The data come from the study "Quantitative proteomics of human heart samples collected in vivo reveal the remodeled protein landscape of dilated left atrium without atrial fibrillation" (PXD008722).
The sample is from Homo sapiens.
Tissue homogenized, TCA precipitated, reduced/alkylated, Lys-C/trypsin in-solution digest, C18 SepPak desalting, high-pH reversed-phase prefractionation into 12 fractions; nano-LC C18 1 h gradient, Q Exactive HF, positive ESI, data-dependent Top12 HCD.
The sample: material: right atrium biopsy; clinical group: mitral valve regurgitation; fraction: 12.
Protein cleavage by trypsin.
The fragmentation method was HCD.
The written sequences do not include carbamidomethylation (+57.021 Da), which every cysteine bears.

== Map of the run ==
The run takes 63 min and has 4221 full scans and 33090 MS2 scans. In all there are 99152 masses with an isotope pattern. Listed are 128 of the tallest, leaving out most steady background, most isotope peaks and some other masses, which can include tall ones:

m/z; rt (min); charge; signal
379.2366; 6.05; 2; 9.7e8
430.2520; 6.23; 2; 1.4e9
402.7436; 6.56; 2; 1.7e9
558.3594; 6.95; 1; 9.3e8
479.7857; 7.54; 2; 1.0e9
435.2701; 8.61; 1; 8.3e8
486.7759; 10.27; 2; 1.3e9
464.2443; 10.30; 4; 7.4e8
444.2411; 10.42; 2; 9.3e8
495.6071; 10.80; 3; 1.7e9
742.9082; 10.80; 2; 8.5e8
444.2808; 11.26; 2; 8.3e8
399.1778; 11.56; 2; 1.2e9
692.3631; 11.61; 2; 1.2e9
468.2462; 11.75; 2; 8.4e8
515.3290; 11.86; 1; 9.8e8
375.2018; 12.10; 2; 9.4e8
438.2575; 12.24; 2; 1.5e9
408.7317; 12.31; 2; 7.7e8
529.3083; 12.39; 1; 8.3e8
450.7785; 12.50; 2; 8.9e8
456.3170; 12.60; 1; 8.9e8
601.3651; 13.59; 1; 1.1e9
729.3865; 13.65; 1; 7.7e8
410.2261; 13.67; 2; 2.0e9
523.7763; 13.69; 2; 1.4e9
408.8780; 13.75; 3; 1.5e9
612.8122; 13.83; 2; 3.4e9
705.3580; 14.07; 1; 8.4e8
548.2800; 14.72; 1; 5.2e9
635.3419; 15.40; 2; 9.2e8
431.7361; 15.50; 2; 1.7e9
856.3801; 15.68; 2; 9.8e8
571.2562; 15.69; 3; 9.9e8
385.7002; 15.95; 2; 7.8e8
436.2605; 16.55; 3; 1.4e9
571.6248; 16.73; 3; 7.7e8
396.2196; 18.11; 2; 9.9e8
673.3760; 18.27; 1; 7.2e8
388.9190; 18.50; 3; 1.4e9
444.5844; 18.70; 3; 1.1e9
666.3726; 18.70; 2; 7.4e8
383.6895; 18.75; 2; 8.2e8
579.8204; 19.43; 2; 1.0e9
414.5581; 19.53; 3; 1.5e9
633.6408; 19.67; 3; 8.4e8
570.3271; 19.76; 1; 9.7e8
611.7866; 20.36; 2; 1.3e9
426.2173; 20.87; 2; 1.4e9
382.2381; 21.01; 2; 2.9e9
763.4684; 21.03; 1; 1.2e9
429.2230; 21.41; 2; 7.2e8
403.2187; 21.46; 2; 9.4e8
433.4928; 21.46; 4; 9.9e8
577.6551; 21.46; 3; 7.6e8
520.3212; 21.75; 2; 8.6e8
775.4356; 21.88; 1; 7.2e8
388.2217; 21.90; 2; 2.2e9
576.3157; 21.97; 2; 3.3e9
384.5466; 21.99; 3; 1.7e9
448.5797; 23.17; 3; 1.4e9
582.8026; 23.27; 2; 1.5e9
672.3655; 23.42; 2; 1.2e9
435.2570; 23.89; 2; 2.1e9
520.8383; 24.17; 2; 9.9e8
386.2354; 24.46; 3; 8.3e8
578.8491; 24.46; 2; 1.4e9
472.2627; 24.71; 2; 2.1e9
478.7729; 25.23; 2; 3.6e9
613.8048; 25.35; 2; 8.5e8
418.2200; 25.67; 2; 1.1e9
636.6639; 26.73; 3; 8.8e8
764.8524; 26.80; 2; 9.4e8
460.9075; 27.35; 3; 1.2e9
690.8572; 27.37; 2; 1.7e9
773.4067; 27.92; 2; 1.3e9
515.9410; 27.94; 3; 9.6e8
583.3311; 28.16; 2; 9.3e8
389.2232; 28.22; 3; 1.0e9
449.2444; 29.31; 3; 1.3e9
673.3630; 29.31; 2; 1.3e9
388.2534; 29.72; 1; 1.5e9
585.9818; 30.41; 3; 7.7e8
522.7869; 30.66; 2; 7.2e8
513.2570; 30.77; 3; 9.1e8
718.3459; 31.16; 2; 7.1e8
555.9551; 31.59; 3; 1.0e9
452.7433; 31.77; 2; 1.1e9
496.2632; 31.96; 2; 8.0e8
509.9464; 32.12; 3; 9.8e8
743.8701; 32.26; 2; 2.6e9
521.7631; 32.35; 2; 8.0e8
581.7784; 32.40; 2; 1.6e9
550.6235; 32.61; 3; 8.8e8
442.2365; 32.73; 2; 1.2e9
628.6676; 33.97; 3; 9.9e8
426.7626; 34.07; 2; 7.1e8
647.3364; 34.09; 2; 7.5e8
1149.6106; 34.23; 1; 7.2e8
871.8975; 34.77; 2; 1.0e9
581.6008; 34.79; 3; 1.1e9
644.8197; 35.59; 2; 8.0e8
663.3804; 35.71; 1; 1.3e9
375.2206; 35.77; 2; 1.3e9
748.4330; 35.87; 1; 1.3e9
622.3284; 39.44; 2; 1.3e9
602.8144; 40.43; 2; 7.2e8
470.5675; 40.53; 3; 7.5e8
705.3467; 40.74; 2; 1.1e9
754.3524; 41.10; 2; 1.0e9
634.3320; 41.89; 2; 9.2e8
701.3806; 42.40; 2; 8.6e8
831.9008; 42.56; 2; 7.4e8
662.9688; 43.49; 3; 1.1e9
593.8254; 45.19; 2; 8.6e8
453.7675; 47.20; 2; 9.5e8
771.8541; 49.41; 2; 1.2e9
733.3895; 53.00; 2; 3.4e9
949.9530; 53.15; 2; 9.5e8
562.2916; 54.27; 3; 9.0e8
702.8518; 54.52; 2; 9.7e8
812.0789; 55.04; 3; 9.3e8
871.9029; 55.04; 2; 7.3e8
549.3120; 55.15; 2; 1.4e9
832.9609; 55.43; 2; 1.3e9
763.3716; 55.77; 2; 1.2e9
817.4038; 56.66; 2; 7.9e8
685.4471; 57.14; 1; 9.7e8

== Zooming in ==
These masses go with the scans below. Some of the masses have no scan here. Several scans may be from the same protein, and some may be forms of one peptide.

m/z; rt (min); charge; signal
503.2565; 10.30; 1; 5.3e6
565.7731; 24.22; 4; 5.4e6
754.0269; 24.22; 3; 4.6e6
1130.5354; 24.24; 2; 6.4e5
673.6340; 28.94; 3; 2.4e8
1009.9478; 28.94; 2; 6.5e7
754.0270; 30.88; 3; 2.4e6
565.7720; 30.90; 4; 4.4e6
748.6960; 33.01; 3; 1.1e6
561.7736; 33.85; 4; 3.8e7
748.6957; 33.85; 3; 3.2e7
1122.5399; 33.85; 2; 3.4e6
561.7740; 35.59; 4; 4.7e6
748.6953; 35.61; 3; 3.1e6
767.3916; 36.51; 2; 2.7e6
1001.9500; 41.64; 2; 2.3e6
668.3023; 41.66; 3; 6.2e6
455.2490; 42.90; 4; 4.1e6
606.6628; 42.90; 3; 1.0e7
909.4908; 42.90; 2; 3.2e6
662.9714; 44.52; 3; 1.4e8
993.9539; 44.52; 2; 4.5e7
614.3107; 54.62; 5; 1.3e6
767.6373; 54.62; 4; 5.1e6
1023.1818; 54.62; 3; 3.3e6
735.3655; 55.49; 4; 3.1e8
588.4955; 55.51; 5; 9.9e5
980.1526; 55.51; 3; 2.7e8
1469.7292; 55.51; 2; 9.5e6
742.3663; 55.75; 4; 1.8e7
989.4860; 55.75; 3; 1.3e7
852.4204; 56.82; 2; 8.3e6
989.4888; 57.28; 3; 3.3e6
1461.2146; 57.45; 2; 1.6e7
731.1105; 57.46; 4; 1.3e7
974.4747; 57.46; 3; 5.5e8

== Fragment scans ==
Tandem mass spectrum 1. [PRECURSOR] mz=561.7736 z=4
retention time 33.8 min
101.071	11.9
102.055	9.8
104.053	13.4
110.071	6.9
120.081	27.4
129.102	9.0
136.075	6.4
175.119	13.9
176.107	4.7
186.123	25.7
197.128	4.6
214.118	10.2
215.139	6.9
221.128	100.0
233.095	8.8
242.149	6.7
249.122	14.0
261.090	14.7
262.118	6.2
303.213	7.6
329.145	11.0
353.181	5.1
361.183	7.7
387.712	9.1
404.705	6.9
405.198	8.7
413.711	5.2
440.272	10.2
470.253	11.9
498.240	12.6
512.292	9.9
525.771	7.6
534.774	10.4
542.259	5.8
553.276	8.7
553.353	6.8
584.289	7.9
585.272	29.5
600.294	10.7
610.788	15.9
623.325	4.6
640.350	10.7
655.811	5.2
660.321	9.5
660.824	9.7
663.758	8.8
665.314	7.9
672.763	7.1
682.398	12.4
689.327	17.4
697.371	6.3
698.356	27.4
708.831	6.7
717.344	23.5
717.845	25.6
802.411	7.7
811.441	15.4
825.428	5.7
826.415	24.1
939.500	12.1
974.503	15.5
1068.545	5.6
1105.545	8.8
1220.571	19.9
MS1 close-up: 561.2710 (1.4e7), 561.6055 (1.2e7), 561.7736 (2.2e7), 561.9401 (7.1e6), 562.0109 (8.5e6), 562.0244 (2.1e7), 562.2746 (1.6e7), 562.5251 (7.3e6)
Annotation:
585.272 → y5+
698.356 → y6+
826.415 → y7+
689.327 → b6+
175.119 → y1+
104.053 → M immonium
498.240 → y4+
939.500 → y8+
101.071 → Q immonium
470.253 → y8++
600.294 → y10++
534.774 → y9++
102.055 → E immonium
129.102 → b2++
405.198 → y7-NH3++
361.183 → y3+
802.411 → b7+
525.771 → y9-H2O++
110.071 → H immonium
404.705 → y7-H2O++
1068.545 → y9+
655.811 → y11-H2O++
413.711 → y7++
Peptide: KKMEGDLNEMEIQLSHAN(deam)R
Estimated probability: 0.98

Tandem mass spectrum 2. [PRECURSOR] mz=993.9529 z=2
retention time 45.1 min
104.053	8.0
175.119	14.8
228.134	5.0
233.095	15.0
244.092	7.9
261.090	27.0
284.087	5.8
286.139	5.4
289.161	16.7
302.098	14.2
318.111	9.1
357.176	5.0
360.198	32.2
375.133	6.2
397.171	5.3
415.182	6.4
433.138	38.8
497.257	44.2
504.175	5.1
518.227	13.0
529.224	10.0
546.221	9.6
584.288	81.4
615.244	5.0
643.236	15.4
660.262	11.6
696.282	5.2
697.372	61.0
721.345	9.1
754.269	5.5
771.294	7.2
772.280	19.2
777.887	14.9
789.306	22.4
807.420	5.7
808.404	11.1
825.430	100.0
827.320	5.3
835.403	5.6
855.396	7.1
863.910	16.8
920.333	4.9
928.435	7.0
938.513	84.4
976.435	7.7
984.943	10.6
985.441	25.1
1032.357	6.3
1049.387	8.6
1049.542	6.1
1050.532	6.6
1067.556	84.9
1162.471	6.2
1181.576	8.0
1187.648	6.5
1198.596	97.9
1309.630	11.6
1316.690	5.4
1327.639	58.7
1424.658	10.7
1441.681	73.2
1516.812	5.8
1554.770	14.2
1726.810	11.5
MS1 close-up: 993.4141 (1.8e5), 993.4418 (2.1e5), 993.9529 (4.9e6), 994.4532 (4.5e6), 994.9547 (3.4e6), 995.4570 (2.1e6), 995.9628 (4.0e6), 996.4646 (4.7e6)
Annotation:
825.430 → y7+
1198.596 → y10+
1067.556 → y9+
938.513 → y8+
584.288 → y5+
1441.681 → y12+
697.372 → y6+
1327.639 → y11+
497.257 → y4+
433.138 → b4+
360.198 → y3+
261.090 → b2+
985.441 → parent-NH3++
789.306 → b7+
772.280 → b7-NH3+
863.910 → y15++
289.161 → y2+
643.236 → b6-NH3+
233.095 → a2+
777.887 → y13++
175.119 → y1+
1554.770 → y13+
302.098 → int(EGD)
518.227 → a5+
660.262 → b6+
1309.630 → y11-H2O+
1726.810 → y15+
808.404 → y7-NH3+
1424.658 → y12-NH3+
984.943 → parent-H2O++
546.221 → b5+
318.111 → b3+
721.345 → y12++
1049.387 → b9+
1181.576 → y10-NH3+
104.053 → M immonium
244.092 → int(NE)
771.294 → b7-H2O+
855.396 → y15-NH3++
928.435 → y16++
1050.532 → y9-NH3+
415.182 → int(EGDL)
1032.357 → b9-NH3+
1162.471 → b10+
375.133 → int(NEM)
1049.542 → y9-H2O+
284.087 → int(EGD-H2O)
807.420 → y7-H2O+
835.403 → y14++
286.139 → int(GDL)
504.175 → int(NEME)
357.176 → int(LNE)
228.134 → int(LN)
Peptide: MEGDLNEMEIQLSHANR
Estimated probability: 0.99

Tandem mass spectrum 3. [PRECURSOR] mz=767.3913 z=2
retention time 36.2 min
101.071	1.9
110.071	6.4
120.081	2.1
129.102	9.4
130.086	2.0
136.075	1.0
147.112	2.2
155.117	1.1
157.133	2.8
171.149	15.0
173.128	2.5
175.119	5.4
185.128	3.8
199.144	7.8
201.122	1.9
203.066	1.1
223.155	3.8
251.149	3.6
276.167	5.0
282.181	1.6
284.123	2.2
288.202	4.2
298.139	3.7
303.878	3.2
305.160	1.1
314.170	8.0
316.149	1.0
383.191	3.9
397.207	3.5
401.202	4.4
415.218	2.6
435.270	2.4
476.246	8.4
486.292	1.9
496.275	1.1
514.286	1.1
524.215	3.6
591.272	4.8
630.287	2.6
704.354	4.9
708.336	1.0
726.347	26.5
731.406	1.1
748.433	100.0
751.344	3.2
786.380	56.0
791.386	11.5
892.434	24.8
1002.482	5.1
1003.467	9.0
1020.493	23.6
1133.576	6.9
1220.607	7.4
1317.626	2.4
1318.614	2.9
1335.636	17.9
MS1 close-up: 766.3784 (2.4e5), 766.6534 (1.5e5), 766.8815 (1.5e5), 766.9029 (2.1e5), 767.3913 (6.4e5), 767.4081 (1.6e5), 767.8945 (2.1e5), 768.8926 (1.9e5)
Annotation:
892.434 → y8+
1020.493 → y9+
1335.636 → y12+
171.149 → a2+
791.386 → y7+
1003.467 → y9-NH3+
476.246 → y4+
314.170 → b3+
199.144 → b2+
1220.607 → y11+
1133.576 → y10+
175.119 → y1+
1002.482 → y9-H2O+
276.167 → y2+
704.354 → y6+
591.272 → y5+
401.202 → b4+
383.191 → b4-H2O+
298.139 → int(DSL-H2O)
1318.614 → y12-NH3+
415.218 → int(VDSL)
173.128 → int(SL-CO)
1317.626 → y12-H2O+
486.292 → a5+
201.122 → int(SL)
101.071 → Q immonium
514.286 → b5+
203.066 → int(DS)
496.275 → b5-H2O+
316.149 → int(DSL)
Peptide: VVDSLQTSLDAETR
Estimated probability: 0.99

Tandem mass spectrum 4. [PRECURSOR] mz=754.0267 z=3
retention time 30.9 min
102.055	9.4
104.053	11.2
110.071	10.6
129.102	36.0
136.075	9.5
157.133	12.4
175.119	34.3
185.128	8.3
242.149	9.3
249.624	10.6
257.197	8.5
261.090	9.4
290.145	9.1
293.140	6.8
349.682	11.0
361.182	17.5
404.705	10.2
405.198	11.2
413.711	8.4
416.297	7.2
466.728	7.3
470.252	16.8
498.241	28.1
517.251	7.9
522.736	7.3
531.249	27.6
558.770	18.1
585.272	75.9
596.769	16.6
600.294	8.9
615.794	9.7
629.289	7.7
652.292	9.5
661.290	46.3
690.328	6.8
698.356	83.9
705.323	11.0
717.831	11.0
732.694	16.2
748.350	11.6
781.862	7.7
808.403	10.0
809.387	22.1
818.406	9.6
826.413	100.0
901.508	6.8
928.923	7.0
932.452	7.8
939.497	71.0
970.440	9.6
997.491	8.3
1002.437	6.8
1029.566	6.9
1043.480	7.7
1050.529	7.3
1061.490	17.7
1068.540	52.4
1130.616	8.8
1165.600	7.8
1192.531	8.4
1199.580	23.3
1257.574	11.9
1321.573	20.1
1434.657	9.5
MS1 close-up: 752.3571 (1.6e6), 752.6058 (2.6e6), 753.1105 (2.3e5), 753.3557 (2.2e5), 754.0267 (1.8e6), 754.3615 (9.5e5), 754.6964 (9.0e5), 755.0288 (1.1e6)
Compared with scan 1, this peptide measures about 15.99 Da heavier. The peaks in common include that scan's y5+, y6+, y7+, y7++, y8+, y8++, y9+ and y10++. Shifted by that mass: that scan's b6+ to 705.323, b7+ to 818.406.
Annotation:
826.413 → y7+
698.356 → y6+
585.272 → y5+
939.497 → y8+
1068.540 → y9+
661.290 → b11++
129.102 → b2++
175.119 → y1+
498.241 → y4+
531.249 → b9++
1199.580 → y10+
809.387 → y7-NH3+
1321.573 → b11+
1061.490 → b9+
361.182 → y3+
470.252 → y8++
596.769 → b10++
732.694 → parent-CH4SO+++
1257.574 → b11-CH4SO+
748.350 → parent-NH3+++
104.053 → M immonium
405.198 → y7-NH3++
349.682 → y6++
705.323 → b6+
717.831 → b12++
249.624 → y4++
110.071 → H immonium
404.705 → y7-H2O++
808.403 → y7-H2O+
818.406 → b7+
970.440 → y17-CH4SO++
1434.657 → b12+
261.090 → int(EM)
102.055 → E immonium
242.149 → int(IQ)
290.145 → y2+
600.294 → y10++
257.197 → b2+
413.711 → y7++
1192.531 → b10+
997.491 → b9-CH4SO+
932.452 → b8+
1043.480 → b18++
781.862 → b13++
466.728 → b8++
1050.529 → y9-H2O+
522.736 → b9-NH3++
928.923 → y16++
293.140 → y5++
1002.437 → y17++
Peptide: KKM(ox)EGDLNEMEIQLSHAN(deam)R
Estimated probability: 0.99

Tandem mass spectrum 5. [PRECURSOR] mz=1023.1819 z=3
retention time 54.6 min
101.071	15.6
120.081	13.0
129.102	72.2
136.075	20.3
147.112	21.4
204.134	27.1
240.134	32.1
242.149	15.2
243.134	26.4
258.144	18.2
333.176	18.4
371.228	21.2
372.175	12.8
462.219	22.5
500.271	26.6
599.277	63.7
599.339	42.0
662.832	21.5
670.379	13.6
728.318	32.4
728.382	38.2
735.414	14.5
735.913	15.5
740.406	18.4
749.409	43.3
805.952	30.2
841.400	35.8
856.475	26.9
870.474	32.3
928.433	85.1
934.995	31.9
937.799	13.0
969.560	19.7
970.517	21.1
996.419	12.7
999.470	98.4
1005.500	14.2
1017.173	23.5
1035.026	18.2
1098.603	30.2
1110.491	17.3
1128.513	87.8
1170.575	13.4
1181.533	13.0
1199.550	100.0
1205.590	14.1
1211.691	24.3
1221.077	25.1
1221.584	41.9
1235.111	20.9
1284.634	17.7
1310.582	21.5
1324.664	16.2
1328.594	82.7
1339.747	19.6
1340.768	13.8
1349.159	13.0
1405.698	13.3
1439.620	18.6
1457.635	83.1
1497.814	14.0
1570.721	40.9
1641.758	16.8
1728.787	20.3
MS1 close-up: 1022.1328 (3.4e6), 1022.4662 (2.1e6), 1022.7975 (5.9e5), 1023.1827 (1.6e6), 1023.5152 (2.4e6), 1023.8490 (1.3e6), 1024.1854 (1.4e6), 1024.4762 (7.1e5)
Annotation:
1199.550 → y11+
999.470 → y9+
1128.513 → y10+
928.433 → y8+
1457.635 → y13+
1328.594 → y12+
129.102 → y1-H2O+
599.277 → y5+
749.409 → b13++
599.339 → b5+
1570.721 → y14+
728.382 → b6+
841.400 → y7+
728.318 → y6+
870.474 → b15++
240.134 → b2-H2O+
934.995 → b16++
805.952 → b14++
1098.603 → b9+
204.134 → y2+
856.475 → b7+
500.271 → b4+
243.134 → int(Q(deam)L)
1211.691 → b10+
1017.173 → parent-H2O+++
462.219 → y4+
1310.582 → y12-H2O+
147.112 → y1+
371.228 → b3+
970.517 → b17++
1728.787 → y16+
969.560 → b8+
1339.747 → b11+
1439.620 → y13-H2O+
333.176 → y3+
740.406 → b13-H2O++
258.144 → b2+
1035.026 → b18++
1284.634 → y23++
1641.758 → y15+
101.071 → Q immonium
242.149 → int(LQ)
1497.814 → b13+
670.379 → b11++
1170.575 → y21++
1405.698 → y25++
1181.533 → y11-H2O+
1349.159 → y24++
372.175 → int(Q(deam)LE)
Peptide: KQ(deam)LEVEKLELQSALEEAEASLEHEEGK
Estimated probability: 0.99

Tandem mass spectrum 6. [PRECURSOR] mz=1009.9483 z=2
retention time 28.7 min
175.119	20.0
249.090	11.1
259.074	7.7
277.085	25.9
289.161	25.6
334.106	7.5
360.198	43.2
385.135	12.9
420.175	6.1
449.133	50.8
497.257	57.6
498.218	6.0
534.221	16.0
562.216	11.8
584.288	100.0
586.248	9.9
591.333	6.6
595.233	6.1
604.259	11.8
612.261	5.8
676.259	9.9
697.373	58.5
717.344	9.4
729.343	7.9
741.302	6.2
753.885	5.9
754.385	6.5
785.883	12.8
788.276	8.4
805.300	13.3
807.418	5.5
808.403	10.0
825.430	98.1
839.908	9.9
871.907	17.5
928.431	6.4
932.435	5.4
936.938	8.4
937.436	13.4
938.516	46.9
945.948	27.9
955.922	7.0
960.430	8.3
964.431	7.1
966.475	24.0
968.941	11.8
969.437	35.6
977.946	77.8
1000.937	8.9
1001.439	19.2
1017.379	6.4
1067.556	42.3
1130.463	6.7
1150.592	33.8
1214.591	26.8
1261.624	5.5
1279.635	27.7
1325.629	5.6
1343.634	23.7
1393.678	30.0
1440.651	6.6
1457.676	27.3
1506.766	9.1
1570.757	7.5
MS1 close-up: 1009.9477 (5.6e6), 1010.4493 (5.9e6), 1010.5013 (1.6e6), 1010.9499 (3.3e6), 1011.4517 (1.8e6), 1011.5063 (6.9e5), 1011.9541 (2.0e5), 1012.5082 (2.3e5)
Against scan 2, the neutral mass is about 31.99 Da heavier. The peaks in common include that scan's y2+, y3+, y4+, y5+, y6+, y7+, y8+ and y9+.
Annotation:
584.288 → y5+
825.430 → y7+
977.946 → parent-CH4SO++
697.373 → y6+
497.257 → y4+
449.133 → b4+
938.516 → y8+
360.198 → y3+
1067.556 → y9+
1150.592 → y10-CH4SO+
1393.678 → y12-CH4SO+
1279.635 → y11-CH4SO+
1457.676 → y12+
1214.591 → y10+
277.085 → b2+
289.161 → y2+
1343.634 → y11+
175.119 → y1+
1001.439 → parent-NH3++
871.907 → y15++
534.221 → a5+
805.300 → b7+
385.135 → b4-CH4SO+
785.883 → y13++
562.216 → b5+
249.090 → a2+
808.403 → y7-NH3+
676.259 → b6+
839.908 → y15-CH4SO++
1506.766 → y13-CH4SO+
1000.937 → parent-H2O++
788.276 → b7-NH3+
729.343 → y12++
259.074 → b2-H2O+
334.106 → b3+
1570.757 → y13+
1130.463 → b10-CH4SO+
1440.651 → y12-NH3+
754.385 → y13-CH4SO++ iso1
1017.379 → b9-CH4SO+
741.302 → b7-CH4SO+
498.218 → b5-CH4SO+
753.885 → y13-CH4SO++
612.261 → b6-CH4SO+
1325.629 → y11-H2O+
807.418 → y7-H2O+
Peptide: M(ox)EGDLNEM(ox)EIQLSHANR
Estimated probability: 0.99

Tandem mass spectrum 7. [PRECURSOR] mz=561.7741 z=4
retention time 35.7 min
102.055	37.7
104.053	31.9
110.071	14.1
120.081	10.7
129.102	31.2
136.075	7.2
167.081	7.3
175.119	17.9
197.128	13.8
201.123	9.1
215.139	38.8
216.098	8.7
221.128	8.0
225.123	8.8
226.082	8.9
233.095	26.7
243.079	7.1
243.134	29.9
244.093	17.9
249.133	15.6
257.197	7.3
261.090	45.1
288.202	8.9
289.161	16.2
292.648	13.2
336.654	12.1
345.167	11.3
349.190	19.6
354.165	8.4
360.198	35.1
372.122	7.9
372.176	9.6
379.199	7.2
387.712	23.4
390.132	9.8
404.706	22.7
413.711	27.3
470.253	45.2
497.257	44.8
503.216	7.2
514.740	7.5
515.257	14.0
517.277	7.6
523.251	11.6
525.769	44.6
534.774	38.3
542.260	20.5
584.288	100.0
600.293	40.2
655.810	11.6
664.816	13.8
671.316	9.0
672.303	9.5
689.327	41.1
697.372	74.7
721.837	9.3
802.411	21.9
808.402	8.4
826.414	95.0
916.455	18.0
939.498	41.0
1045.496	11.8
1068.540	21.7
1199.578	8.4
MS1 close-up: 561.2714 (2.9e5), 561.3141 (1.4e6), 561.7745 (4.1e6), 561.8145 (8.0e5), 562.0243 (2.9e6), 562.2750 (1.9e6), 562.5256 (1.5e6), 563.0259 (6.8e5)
Same precursor as scan 1, but 2 min later. A modification may sit on another residue here, which would move the fragments between the two sites. The peaks in common include scan 1's y1+, y7+, y7++, y8+, y8++, y9+, y9++ and y10++.
Annotation:
584.288 → y5+
826.414 → y7+
697.372 → y6+
470.253 → y8++
261.090 → int(ME)
497.257 → y4+
525.769 → y9-H2O++
689.327 → b6+
939.498 → y8+
600.293 → y10++
215.139 → int(EI-CO)
534.774 → y9++
102.055 → E immonium
360.198 → y3+
104.053 → M immonium
129.102 → b2++
243.134 → int(EI)
413.711 → y7++
233.095 → int(ME-CO)
404.706 → y7-H2O++
802.411 → b7+
1068.540 → y9+
349.190 → y6++
916.455 → b8+
244.093 → int(NE)
175.119 → y1+
289.161 → y2+
249.133 → y4++
110.071 → H immonium
664.816 → y11++
292.648 → y5++
336.654 → b6-NH3++
1045.496 → b9+
523.251 → b9++
655.810 → y11-H2O++
345.167 → b6++
390.132 → int(EME)
372.176 → int(EIQ(deam))
672.303 → b6-NH3+
721.837 → y12++
201.123 → int(LS)
671.316 → b6-H2O+
226.082 → int(NE-H2O)
225.123 → int(EI-H2O)
216.098 → int(NE-CO)
354.165 → int(EIQ(deam)-H2O)
808.402 → y7-H2O+
1199.578 → y10+
372.122 → int(EME-H2O)
517.277 → b4+
514.740 → b9-NH3++
257.197 → b2+
503.216 → int(EMEI)
243.079 → int(ME-H2O)
Peptide: KKMEGDLNEMEIQ(deam)LSHANR
Estimated probability: 0.99

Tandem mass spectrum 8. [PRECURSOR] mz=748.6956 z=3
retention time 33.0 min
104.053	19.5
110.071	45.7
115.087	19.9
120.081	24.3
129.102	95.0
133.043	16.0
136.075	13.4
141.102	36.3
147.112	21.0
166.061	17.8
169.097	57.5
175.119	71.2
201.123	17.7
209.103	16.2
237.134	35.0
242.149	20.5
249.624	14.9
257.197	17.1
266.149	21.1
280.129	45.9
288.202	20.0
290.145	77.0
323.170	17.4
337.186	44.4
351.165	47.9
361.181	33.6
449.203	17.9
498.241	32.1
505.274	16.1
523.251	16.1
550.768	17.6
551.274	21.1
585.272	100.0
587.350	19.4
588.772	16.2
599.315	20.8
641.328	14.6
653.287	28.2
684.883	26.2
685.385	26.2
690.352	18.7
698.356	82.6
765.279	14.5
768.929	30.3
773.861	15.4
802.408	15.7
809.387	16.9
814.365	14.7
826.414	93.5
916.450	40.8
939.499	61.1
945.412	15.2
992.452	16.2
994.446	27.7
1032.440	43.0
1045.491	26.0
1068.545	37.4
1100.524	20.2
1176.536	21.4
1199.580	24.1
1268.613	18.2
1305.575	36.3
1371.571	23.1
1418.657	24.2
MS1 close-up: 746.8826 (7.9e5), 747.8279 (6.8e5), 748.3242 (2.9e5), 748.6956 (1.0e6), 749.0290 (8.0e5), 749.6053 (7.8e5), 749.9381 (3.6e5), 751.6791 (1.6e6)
Same neutral mass as scan 1, in a different charge state. The peaks in common include that scan's y1+, y3+, y4+, y5+, y6+, y7+, y8+ and y9+.
Annotation:
585.272 → y5+
129.102 → b2++
826.414 → y7+
698.356 → y6+
290.145 → y2+
175.119 → y1+
939.499 → y8+
110.071 → H immonium
916.450 → b8+
1068.545 → y9+
1305.575 → b11+
361.181 → y3+
498.241 → y4+
653.287 → b11++
994.446 → y17++
1045.491 → b9+
1418.657 → b12+
1199.580 → y10+
1176.536 → b10+
242.149 → int(IQ)
104.053 → M immonium
201.123 → int(LS)
257.197 → b2+
809.387 → y7-NH3+
588.772 → b10++
209.103 → int(HA)
523.251 → b9++
802.408 → b7+
773.861 → b13++
249.624 → y4++
Peptide: KKMEGDLNEMEIQLSHAN(deam)R
Estimated probability: 0.99

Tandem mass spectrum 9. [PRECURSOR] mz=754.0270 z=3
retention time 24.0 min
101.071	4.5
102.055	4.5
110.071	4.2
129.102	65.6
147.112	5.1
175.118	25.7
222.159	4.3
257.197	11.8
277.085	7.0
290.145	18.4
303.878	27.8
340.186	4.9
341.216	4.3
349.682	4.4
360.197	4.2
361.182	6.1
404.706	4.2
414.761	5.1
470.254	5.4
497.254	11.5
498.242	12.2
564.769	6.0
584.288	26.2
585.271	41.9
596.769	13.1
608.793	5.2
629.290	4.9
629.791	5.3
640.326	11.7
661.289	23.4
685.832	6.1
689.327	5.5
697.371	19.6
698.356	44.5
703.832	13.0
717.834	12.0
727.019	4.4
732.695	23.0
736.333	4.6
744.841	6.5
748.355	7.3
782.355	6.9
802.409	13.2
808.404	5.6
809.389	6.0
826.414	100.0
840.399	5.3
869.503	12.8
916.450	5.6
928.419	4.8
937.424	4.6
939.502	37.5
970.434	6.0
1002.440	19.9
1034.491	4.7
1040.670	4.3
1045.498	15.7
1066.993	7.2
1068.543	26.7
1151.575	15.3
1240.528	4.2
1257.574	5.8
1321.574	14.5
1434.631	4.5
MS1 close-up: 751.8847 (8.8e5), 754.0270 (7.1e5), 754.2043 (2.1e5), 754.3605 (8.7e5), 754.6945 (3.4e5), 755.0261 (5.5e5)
Same precursor as scan 4, but 7 min earlier. A modification may sit on another residue here, which would move the fragments between the two sites. The peaks in common include that scan's y5+, y6+, y6++, y7+, y8+, y8++, y9+ and y17++.
Annotation:
826.414 → y7+
129.102 → b2++
698.356 → y6+
585.271 → y5+
939.502 → y8+
1068.543 → y9+
175.118 → y1+
661.289 → b11++
732.695 → parent-CH4SO+++
1002.440 → y17++
290.145 → y2+
1045.498 → b9+
1151.575 → y10-CH4SO+
1321.574 → b11+
802.409 → b7+
596.769 → b10++
498.242 → y4+
717.834 → b12++
257.197 → b2+
748.355 → parent-NH3+++
277.085 → int(EM(ox))
361.182 → y3+
809.389 → y7-NH3+
1257.574 → b11-CH4SO+
916.450 → b8+
808.404 → y7-H2O+
689.327 → b6+
470.254 → y8++
102.055 → E immonium
101.071 → Q immonium
349.682 → y6++
404.706 → y7-H2O++
110.071 → H immonium
Peptide: KKMEGDLNEM(ox)EIQLSHAN(deam)R
Estimated probability: 0.98

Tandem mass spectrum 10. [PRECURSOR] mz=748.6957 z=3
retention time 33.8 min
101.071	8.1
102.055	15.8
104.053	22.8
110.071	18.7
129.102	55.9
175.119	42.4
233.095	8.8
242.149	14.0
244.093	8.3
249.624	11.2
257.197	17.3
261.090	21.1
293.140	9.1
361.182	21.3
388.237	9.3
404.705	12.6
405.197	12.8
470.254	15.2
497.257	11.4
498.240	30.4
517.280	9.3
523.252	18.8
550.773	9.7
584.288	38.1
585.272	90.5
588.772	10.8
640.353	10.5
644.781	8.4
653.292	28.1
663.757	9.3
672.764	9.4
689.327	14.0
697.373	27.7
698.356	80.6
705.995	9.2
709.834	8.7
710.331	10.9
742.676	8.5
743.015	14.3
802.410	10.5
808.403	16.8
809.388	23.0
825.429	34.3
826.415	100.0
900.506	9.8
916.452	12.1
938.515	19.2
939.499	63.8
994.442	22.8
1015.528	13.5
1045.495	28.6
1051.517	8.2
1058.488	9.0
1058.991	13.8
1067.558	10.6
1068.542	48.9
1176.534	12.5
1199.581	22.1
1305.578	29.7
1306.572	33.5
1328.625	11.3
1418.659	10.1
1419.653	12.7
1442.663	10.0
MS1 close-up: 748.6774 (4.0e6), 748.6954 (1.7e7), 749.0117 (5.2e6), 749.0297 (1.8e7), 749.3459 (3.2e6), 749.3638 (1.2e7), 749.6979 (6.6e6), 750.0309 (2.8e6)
The same neutral mass as scan 1, in a different charge state and at about the same time. Shared peaks include that scan's y3+, y4+, y5+, y6+, y7+, y8+, y8++ and y9+.
Annotation:
826.415 → y7+
585.272 → y5+
698.356 → y6+
939.499 → y8+
129.102 → b2++
1068.542 → y9+
175.119 → y1+
1306.572 → b11+ iso1
498.240 → y4+
1305.578 → b11+
1045.495 → b9+
653.292 → b11++
809.388 → y7-NH3+
994.442 → y17++
104.053 → M immonium
1199.581 → y10+
361.182 → y3+
261.090 → int(ME)
523.252 → b9++
110.071 → H immonium
257.197 → b2+
808.403 → y7-H2O+
102.055 → E immonium
470.254 → y8++
743.015 → parent-NH3+++
689.327 → b6+
242.149 → int(IQ)
1058.991 → y18++ iso1
405.197 → y7-NH3++
1419.653 → b12+ iso1
404.705 → y7-H2O++
1176.534 → b10+
916.452 → b8+
1328.625 → y11+
249.624 → y4++
710.331 → b12++ iso1
588.772 → b10++
802.410 → b7+
1418.659 → b12+
1442.663 → y12+
517.280 → b4+
388.237 → b3+
705.995 → y18+++
293.140 → y5++
1058.488 → y18++
233.095 → int(ME-CO)
709.834 → b12++
644.781 → b11-NH3++
244.093 → int(NE)
1051.517 → y9-NH3+
101.071 → Q immonium
Peptide: KKMEGDLNEMEIQLSHAN(deam)R
Estimated probability: 0.98

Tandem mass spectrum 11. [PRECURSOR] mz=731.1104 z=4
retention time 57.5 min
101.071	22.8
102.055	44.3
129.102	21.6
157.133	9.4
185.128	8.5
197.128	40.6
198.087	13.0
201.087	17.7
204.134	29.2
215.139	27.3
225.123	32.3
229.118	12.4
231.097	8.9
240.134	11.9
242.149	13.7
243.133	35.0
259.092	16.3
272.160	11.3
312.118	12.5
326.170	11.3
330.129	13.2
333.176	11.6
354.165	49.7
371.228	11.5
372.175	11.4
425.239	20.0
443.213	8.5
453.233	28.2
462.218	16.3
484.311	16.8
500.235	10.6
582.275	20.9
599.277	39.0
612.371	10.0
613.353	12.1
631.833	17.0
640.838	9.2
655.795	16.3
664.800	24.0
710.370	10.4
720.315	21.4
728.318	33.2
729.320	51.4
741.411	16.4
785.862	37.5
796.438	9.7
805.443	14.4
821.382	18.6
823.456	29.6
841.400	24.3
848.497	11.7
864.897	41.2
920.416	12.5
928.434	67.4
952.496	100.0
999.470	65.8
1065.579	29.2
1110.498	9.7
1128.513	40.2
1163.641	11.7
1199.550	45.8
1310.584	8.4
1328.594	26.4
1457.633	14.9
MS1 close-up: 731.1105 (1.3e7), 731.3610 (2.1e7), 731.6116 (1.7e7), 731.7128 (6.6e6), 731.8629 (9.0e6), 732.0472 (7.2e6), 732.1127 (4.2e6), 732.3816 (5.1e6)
Relative to scan 5, this peptide measures about 146.11 Da lighter. The peaks in common include scan 5's y6+, y7+, y8+, y9+, y10+, y11+, y12+ and y13+. Moved by the same mass: scan 5's b3+ to 225.123 (b2+ here), b4+ to 354.165 (b3+ here), b5+ to 453.233 (b4+ here), b6+ to 582.275 (b5+ here), b7+ to 710.370 (b6+ here).
Annotation:
952.496 → b8+
928.434 → y8+
999.470 → y9+
729.320 → y13++
354.165 → b3+
1199.550 → y11+
102.055 → E immonium
864.897 → y16++
197.128 → a2+
1128.513 → y10+
599.277 → y5+
785.862 → y14++
243.133 → int(LE)
728.318 → y6+
225.123 → b2+
823.456 → b7+
204.134 → y2+
1065.579 → b9+
453.233 → b4+
215.139 → int(LE-CO)
1328.594 → y12+
841.400 → y7+
664.800 → y12++
101.071 → Q immonium
129.102 → y1-H2O+
720.315 → y13-H2O++
582.275 → b5+
425.239 → a4+
821.382 → y15++
201.087 → int(EA)
631.833 → b11-H2O++
484.311 → int(KLEL)
462.218 → y4+
655.795 → y12-H2O++
259.092 → int(EE)
1457.633 → y13+
805.443 → b7-H2O+
242.149 → int(LQ)
330.129 → int(EEA)
920.416 → y17-NH3++
312.118 → int(EEA-H2O)
229.118 → int(EV)
333.176 → y3+
371.228 → int(EKL)
372.175 → int(LEE)
272.160 → int(SAL)
326.170 → a3+
500.235 → y9++
710.370 → b6+
1110.498 → y10-H2O+
157.133 → int(AL-CO)
640.838 → b11++
231.097 → int(EE-CO)
185.128 → int(AL)
443.213 → int(ALEE)
1310.584 → y12-H2O+
Peptide: (pyro)-QLEVEKLELQSALEEAEASLEHEEGK
Estimated probability: 0.99

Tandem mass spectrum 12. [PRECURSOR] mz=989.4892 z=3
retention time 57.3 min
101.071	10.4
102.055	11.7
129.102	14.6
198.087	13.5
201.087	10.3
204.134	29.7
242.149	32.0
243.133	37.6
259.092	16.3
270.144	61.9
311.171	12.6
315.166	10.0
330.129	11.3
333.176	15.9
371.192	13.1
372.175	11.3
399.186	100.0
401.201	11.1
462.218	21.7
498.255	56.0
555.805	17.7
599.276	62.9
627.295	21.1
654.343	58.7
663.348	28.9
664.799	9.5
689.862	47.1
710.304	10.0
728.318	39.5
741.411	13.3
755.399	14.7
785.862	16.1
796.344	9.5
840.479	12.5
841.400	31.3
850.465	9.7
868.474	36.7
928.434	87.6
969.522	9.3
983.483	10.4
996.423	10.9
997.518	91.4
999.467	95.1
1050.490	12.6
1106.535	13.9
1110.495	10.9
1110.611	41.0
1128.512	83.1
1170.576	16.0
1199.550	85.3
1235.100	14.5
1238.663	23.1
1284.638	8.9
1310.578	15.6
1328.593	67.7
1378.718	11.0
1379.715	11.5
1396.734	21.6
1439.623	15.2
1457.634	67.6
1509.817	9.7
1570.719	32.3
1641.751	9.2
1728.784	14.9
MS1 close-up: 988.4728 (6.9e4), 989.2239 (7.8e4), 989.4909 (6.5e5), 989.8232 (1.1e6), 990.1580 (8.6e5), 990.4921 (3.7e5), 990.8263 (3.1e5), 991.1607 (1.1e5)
Against scan 11, this peptide measures about 45.03 Da heavier. Recurring here: scan 11's y8+, y9+, y10+, y11+, y12+, y12++, y13+ and y14++. Moved by the same mass: that scan's b4+ to 498.255, b5+ to 627.295, b7+ to 868.474, b8+ to 997.518, b9+ to 1110.611.
Annotation:
399.186 → b3+
999.467 → y9+
997.518 → b8+
928.434 → y8+
1199.550 → y11+
1128.512 → y10+
1328.593 → y12+
1457.634 → y13+
599.276 → y5+
270.144 → b2+
654.343 → b11-H2O++
498.255 → b4+
689.862 → b12-H2O++
1110.611 → b9+
728.318 → y6+
243.133 → int(LE)
868.474 → b7+
1570.719 → y14+
242.149 → a2+
841.400 → y7+
204.134 → y2+
663.348 → b11++
1238.663 → b10+
462.218 → y4+
1396.734 → b12+
627.295 → b5+
555.805 → b9++
259.092 → int(EE)
785.862 → y14++
1170.576 → y21++
333.176 → y3+
1310.578 → y12-H2O+
1439.623 → y13-H2O+
1728.784 → y16+
129.102 → y1-H2O+
1235.100 → y22++
1106.535 → y20++
371.192 → a3+
840.479 → a7+
102.055 → E immonium
1379.715 → b12-H2O+ iso1
330.129 → int(EEA)
372.175 → int(LEE)
401.201 → int(SALE)
1378.718 → b12-H2O+
1110.495 → y10-H2O+
101.071 → Q immonium
983.483 → parent-H2O+++
201.087 → int(EA)
315.166 → y3-H2O+
710.304 → y6-H2O+
850.465 → b7-H2O+
1509.817 → b13+
664.799 → y12++
969.522 → a8+
1641.751 → y15+
1284.638 → y23++
Peptide: (fo)-QLEVEKLELQSALEEAEASLEHEEGK
Estimated probability: 0.90

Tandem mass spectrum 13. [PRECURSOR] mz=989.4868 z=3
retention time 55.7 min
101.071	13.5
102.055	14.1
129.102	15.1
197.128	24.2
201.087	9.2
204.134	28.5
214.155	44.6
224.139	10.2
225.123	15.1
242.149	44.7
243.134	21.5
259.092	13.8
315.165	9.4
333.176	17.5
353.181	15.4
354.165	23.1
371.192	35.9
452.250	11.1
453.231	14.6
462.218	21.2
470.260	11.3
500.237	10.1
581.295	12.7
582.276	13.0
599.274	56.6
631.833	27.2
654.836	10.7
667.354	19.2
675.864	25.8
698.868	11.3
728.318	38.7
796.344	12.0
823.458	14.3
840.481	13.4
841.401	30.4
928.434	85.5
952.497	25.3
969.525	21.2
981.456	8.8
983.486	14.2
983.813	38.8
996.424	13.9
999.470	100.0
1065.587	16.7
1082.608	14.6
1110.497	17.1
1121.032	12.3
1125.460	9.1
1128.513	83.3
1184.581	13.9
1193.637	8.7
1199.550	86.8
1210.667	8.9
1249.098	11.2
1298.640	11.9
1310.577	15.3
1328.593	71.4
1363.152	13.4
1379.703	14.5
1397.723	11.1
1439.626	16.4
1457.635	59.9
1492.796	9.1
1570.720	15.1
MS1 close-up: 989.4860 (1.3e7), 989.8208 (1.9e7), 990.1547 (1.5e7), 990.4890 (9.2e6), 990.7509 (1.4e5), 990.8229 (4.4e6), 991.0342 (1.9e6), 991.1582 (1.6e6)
Same precursor as scan 12, but 2 min earlier. A modification may sit on another residue here, which would move the fragments between the two sites. The peaks in common include scan 12's y7+, y8+, y9+, y10+, y11+, y12+, y13+ and y14+.
Annotation:
999.470 → y9+
1199.550 → y11+
928.434 → y8+
1128.513 → y10+
1328.593 → y12+
1457.635 → y13+
599.274 → y5+
242.149 → b2+
214.155 → a2+
983.813 → parent-NH3+++
728.318 → y6+
371.192 → b3+
841.401 → y7+
204.134 → y2+
952.497 → b8-NH3+
354.165 → b3-NH3+
243.134 → int(LE)
462.218 → y4+
969.525 → b8+
333.176 → y3+
1110.497 → y10-H2O+
1065.587 → b9-NH3+
1439.626 → y13-H2O+
353.181 → b3-H2O+
1310.577 → y12-H2O+
129.102 → y1-H2O+
225.123 → b2-NH3+
1570.720 → y14+
1082.608 → b9+
453.231 → b4-NH3+
1379.703 → b12-NH3+
823.458 → b7-NH3+
983.486 → parent-H2O+++
102.055 → E immonium
1184.581 → b21++
259.092 → int(EE)
101.071 → a1+
840.481 → b7+
1363.152 → y24++
582.276 → b5-NH3+
581.295 → b5-H2O+
1298.640 → y23++
470.260 → b4+
698.868 → b12++
1249.098 → y22++
452.250 → b4-H2O+
654.836 → b11-NH3++
224.139 → b2-H2O+
500.237 → y9++
315.165 → y3-H2O+
201.087 → int(EA)
1492.796 → b13-NH3+
1210.667 → b10+
981.456 → y9-H2O+
1193.637 → b10-NH3+
Peptide: QLEVEKLELQS(fo)ALEEAEASLEHEEGK
Estimated probability: 0.90

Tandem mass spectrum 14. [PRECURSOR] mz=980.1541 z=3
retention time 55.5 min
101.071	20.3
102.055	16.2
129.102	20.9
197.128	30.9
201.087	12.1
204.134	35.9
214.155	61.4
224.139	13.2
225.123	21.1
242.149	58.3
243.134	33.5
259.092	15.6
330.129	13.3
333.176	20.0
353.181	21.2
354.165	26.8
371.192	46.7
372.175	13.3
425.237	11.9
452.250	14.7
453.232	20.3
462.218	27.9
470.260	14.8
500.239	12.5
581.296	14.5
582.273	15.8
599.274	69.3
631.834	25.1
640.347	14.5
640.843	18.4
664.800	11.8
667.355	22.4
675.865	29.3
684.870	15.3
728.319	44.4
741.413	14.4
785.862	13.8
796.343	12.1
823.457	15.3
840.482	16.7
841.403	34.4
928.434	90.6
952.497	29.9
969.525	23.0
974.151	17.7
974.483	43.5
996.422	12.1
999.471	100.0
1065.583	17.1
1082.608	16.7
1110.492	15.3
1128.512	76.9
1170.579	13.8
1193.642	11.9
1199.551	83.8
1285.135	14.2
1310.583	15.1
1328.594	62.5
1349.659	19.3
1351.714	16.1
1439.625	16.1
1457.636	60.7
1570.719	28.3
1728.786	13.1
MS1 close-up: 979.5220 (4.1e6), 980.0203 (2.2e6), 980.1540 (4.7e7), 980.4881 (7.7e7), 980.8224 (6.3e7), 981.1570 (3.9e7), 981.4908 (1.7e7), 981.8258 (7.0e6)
Relative to scan 11, the neutral mass is about 17.03 Da heavier. Shared peaks include scan 11's y9+, y9++, y10+, y11+, y12+, y12++, y13+ and y14++. Shifted by that mass: scan 11's b2+ to 242.149, b3+ to 371.192, b4+ to 470.260, b7+ to 840.482, b8+ to 969.525.
Annotation:
999.471 → y9+
928.434 → y8+
1199.551 → y11+
1128.512 → y10+
599.274 → y5+
1328.594 → y12+
214.155 → a2+
1457.636 → y13+
242.149 → b2+
371.192 → b3+
728.319 → y6+
974.483 → parent-NH3+++
204.134 → y2+
841.403 → y7+
243.134 → int(LE)
952.497 → b8-NH3+
675.865 → b12-H2O++
1570.719 → y14+
462.218 → y4+
354.165 → b3-NH3+
969.525 → b8+
353.181 → b3-H2O+
225.123 → b2-NH3+
129.102 → y1-H2O+
453.232 → b4-NH3+
101.071 → a1+
333.176 → y3+
640.843 → b11-NH3++
974.151 → parent-H2O+++
1065.583 → b9-NH3+
840.482 → b7+
1082.608 → b9+
102.055 → E immonium
1351.714 → b12-NH3+
1439.625 → y13-H2O+
582.273 → b5-NH3+
259.092 → int(EE)
684.870 → b12++
823.457 → b7-NH3+
1310.583 → y12-H2O+
470.260 → b4+
452.250 → b4-H2O+
581.296 → b5-H2O+
640.347 → b11-H2O++
741.413 → b13++
785.862 → y14++
330.129 → int(EEA)
372.175 → int(LEE)
224.139 → b2-H2O+
1728.786 → y16+
500.239 → y9++
201.087 → int(EA)
1193.642 → b10-NH3+
664.800 → y12++
Peptide: QLEVEKLELQSALEEAEASLEHEEGK
Estimated probability: 0.99

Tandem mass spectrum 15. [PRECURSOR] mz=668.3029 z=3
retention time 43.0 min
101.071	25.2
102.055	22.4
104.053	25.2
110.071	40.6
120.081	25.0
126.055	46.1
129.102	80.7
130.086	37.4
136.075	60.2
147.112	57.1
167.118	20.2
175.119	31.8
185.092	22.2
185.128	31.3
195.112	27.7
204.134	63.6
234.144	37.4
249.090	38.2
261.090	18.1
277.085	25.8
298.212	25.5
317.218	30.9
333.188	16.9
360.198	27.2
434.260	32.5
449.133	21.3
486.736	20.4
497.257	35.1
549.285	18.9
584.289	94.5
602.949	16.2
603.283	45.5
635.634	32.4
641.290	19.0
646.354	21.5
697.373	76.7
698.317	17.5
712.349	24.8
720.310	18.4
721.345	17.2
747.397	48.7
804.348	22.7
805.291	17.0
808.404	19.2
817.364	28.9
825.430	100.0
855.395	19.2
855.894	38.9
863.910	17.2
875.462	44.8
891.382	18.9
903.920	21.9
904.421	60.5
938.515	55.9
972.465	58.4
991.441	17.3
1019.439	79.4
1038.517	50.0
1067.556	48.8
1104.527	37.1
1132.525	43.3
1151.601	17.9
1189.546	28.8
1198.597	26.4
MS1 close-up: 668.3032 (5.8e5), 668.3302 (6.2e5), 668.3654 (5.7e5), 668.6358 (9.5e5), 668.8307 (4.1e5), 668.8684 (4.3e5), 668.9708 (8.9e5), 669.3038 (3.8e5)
Compared with scan 6, this peptide measures about 16.00 Da lighter. Recurring here: that scan's y1+, y3+, y4+, y5+, y6+, y7+, y8+ and y9+. Shifted by that mass, divided by the ion's charge: that scan's y10+ to 1198.597, y12++ to 721.345, y15++ to 863.910.
Annotation:
825.430 → y7+
584.289 → y5+
697.373 → y6+
938.515 → y8+
1067.556 → y9+
110.071 → H immonium
855.894 → y15-NH3++ iso1
249.090 → a2+
497.257 → y4+
175.119 → y1+
360.198 → y3+
1198.597 → y10+
277.085 → b2+
104.053 → M immonium
101.071 → Q immonium
102.055 → E immonium
449.133 → b4+
808.404 → y7-NH3+
855.395 → y15-NH3++
721.345 → y12++
863.910 → y15++
Peptide: M(ox)EGDLNEMEIQLSHANR
Estimated probability: 0.99

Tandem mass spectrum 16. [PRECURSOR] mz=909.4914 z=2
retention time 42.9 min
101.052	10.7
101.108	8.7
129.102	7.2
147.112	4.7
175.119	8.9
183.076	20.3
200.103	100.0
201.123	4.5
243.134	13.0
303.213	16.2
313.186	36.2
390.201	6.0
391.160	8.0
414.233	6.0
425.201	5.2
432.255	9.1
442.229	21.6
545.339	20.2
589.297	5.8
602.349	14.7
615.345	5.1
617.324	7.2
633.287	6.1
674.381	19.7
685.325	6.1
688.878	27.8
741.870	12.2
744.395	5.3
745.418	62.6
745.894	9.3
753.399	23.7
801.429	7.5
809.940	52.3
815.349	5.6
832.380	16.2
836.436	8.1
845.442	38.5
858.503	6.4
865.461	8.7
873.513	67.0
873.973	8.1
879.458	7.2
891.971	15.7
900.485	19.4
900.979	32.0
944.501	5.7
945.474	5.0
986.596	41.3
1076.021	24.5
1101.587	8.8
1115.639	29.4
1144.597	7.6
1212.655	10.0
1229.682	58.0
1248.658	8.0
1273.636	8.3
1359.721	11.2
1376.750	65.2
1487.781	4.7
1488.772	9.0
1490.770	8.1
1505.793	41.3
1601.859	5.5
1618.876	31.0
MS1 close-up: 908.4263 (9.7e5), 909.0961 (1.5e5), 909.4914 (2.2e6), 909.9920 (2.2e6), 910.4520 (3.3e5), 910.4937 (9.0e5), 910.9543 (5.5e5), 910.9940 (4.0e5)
Annotation:
200.103 → b2+
873.513 → y7+
1376.750 → y11+
745.418 → y6+
1229.682 → y10+
809.940 → y13++
1505.793 → y12+
986.596 → y8+
313.186 → b3+
900.979 → parent-NH3++
1618.876 → y13+
1115.639 → y9+
688.878 → y11++
753.399 → y12++
442.229 → b4+
183.076 → b2-NH3+
545.339 → y4+
674.381 → y5+
900.485 → parent-H2O++
832.380 → b7+
303.213 → y2+
243.134 → int(LE)
1359.721 → y11-NH3+
1212.655 → y10-NH3+
432.255 → y3+
1488.772 → y12-NH3+
101.108 → K immonium
865.461 → y14-NH3++
1273.636 → b11+
873.973 → y14++
836.436 → b14++
391.160 → int(EFN)
1144.597 → b10+
801.429 → y13-NH3++
129.102 → y1-H2O+
685.325 → b6-H2O+
414.233 → a4+
390.201 → int(LEF)
589.297 → b5+
815.349 → b7-NH3+
1601.859 → y13-NH3+
744.395 → y12-H2O++
425.201 → b4-NH3+
615.345 → y10++
945.474 → b8+
147.112 → y1+
1487.781 → y12-H2O+
Peptide: AQLEFNQ(deam)IKAEIERK
Estimated probability: 0.99

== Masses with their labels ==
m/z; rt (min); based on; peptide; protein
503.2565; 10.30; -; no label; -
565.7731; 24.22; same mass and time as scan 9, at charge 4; KKMEGDLNEM(ox)EIQLSHAN(deam)R; MYH6 (or a close relative)
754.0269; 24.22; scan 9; KKMEGDLNEM(ox)EIQLSHAN(deam)R; MYH6 (or a close relative)
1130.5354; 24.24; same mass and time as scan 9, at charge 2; KKMEGDLNEM(ox)EIQLSHAN(deam)R; MYH6 (or a close relative)
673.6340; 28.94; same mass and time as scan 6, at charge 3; M(ox)EGDLNEM(ox)EIQLSHANR; MYH6 (or a close relative)
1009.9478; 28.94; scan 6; M(ox)EGDLNEM(ox)EIQLSHANR; MYH6 (or a close relative)
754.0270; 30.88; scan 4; KKM(ox)EGDLNEMEIQLSHAN(deam)R; MYH6 (or a close relative)
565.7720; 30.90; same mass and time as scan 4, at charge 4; KKM(ox)EGDLNEMEIQLSHAN(deam)R; MYH6 (or a close relative)
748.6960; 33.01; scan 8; KKMEGDLNEMEIQLSHAN(deam)R; MYH6 (or a close relative)
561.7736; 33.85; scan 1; KKMEGDLNEMEIQLSHAN(deam)R; MYH6 (or a close relative)
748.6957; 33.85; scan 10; KKMEGDLNEMEIQLSHAN(deam)R; MYH6 (or a close relative)
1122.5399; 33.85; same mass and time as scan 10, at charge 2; KKMEGDLNEMEIQLSHAN(deam)R; MYH6 (or a close relative)
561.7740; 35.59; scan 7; KKMEGDLNEMEIQ(deam)LSHANR; MYH6 (or a close relative)
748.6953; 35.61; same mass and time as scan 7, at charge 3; KKMEGDLNEMEIQ(deam)LSHANR; MYH6 (or a close relative)
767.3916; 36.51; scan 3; VVDSLQTSLDAETR; MYH6 (or a close relative)
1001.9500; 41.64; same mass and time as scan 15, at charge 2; M(ox)EGDLNEMEIQLSHANR; MYH6 (or a close relative)
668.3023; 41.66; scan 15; M(ox)EGDLNEMEIQLSHANR; MYH6 (or a close relative)
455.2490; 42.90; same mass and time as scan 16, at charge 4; AQLEFNQ(deam)IKAEIERK; MYH6 (or a close relative)
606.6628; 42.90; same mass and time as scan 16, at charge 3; AQLEFNQ(deam)IKAEIERK; MYH6 (or a close relative)
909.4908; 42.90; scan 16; AQLEFNQ(deam)IKAEIERK; MYH6 (or a close relative)
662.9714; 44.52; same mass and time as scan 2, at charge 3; MEGDLNEMEIQLSHANR; MYH6 (or a close relative)
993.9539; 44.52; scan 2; MEGDLNEMEIQLSHANR; MYH6 (or a close relative)
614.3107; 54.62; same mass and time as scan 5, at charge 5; KQ(deam)LEVEKLELQSALEEAEASLEHEEGK; MYH6
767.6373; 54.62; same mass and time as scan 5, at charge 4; KQ(deam)LEVEKLELQSALEEAEASLEHEEGK; MYH6
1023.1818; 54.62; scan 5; KQ(deam)LEVEKLELQSALEEAEASLEHEEGK; MYH6
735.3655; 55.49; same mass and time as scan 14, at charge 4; QLEVEKLELQSALEEAEASLEHEEGK; MYH6
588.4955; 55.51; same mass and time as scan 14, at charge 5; QLEVEKLELQSALEEAEASLEHEEGK; MYH6
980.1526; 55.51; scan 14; QLEVEKLELQSALEEAEASLEHEEGK; MYH6
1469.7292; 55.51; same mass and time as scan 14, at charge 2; QLEVEKLELQSALEEAEASLEHEEGK; MYH6
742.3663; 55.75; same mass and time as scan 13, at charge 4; QLEVEKLELQS(fo)ALEEAEASLEHEEGK; MYH6
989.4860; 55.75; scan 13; QLEVEKLELQS(fo)ALEEAEASLEHEEGK; MYH6
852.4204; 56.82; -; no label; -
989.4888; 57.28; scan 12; (fo)-QLEVEKLELQSALEEAEASLEHEEGK; MYH6
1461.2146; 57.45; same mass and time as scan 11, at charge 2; (pyro)-QLEVEKLELQSALEEAEASLEHEEGK; MYH6
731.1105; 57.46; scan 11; (pyro)-QLEVEKLELQSALEEAEASLEHEEGK; MYH6
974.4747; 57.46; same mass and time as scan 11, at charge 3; (pyro)-QLEVEKLELQSALEEAEASLEHEEGK; MYH6

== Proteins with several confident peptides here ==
- Scans 1, 2, 3, 4, 5, 6, 7, 8, 9, 10, 11, 12, 13, 14, 15 and 16: 6 peptides of Myosin-6 (MYH6, P13533). These scans cover residues 1533-1559, 1563-1577, 1595-1608 and 1618-1636 of its 1939 residues. 4 of the peptides could also come from a close relative.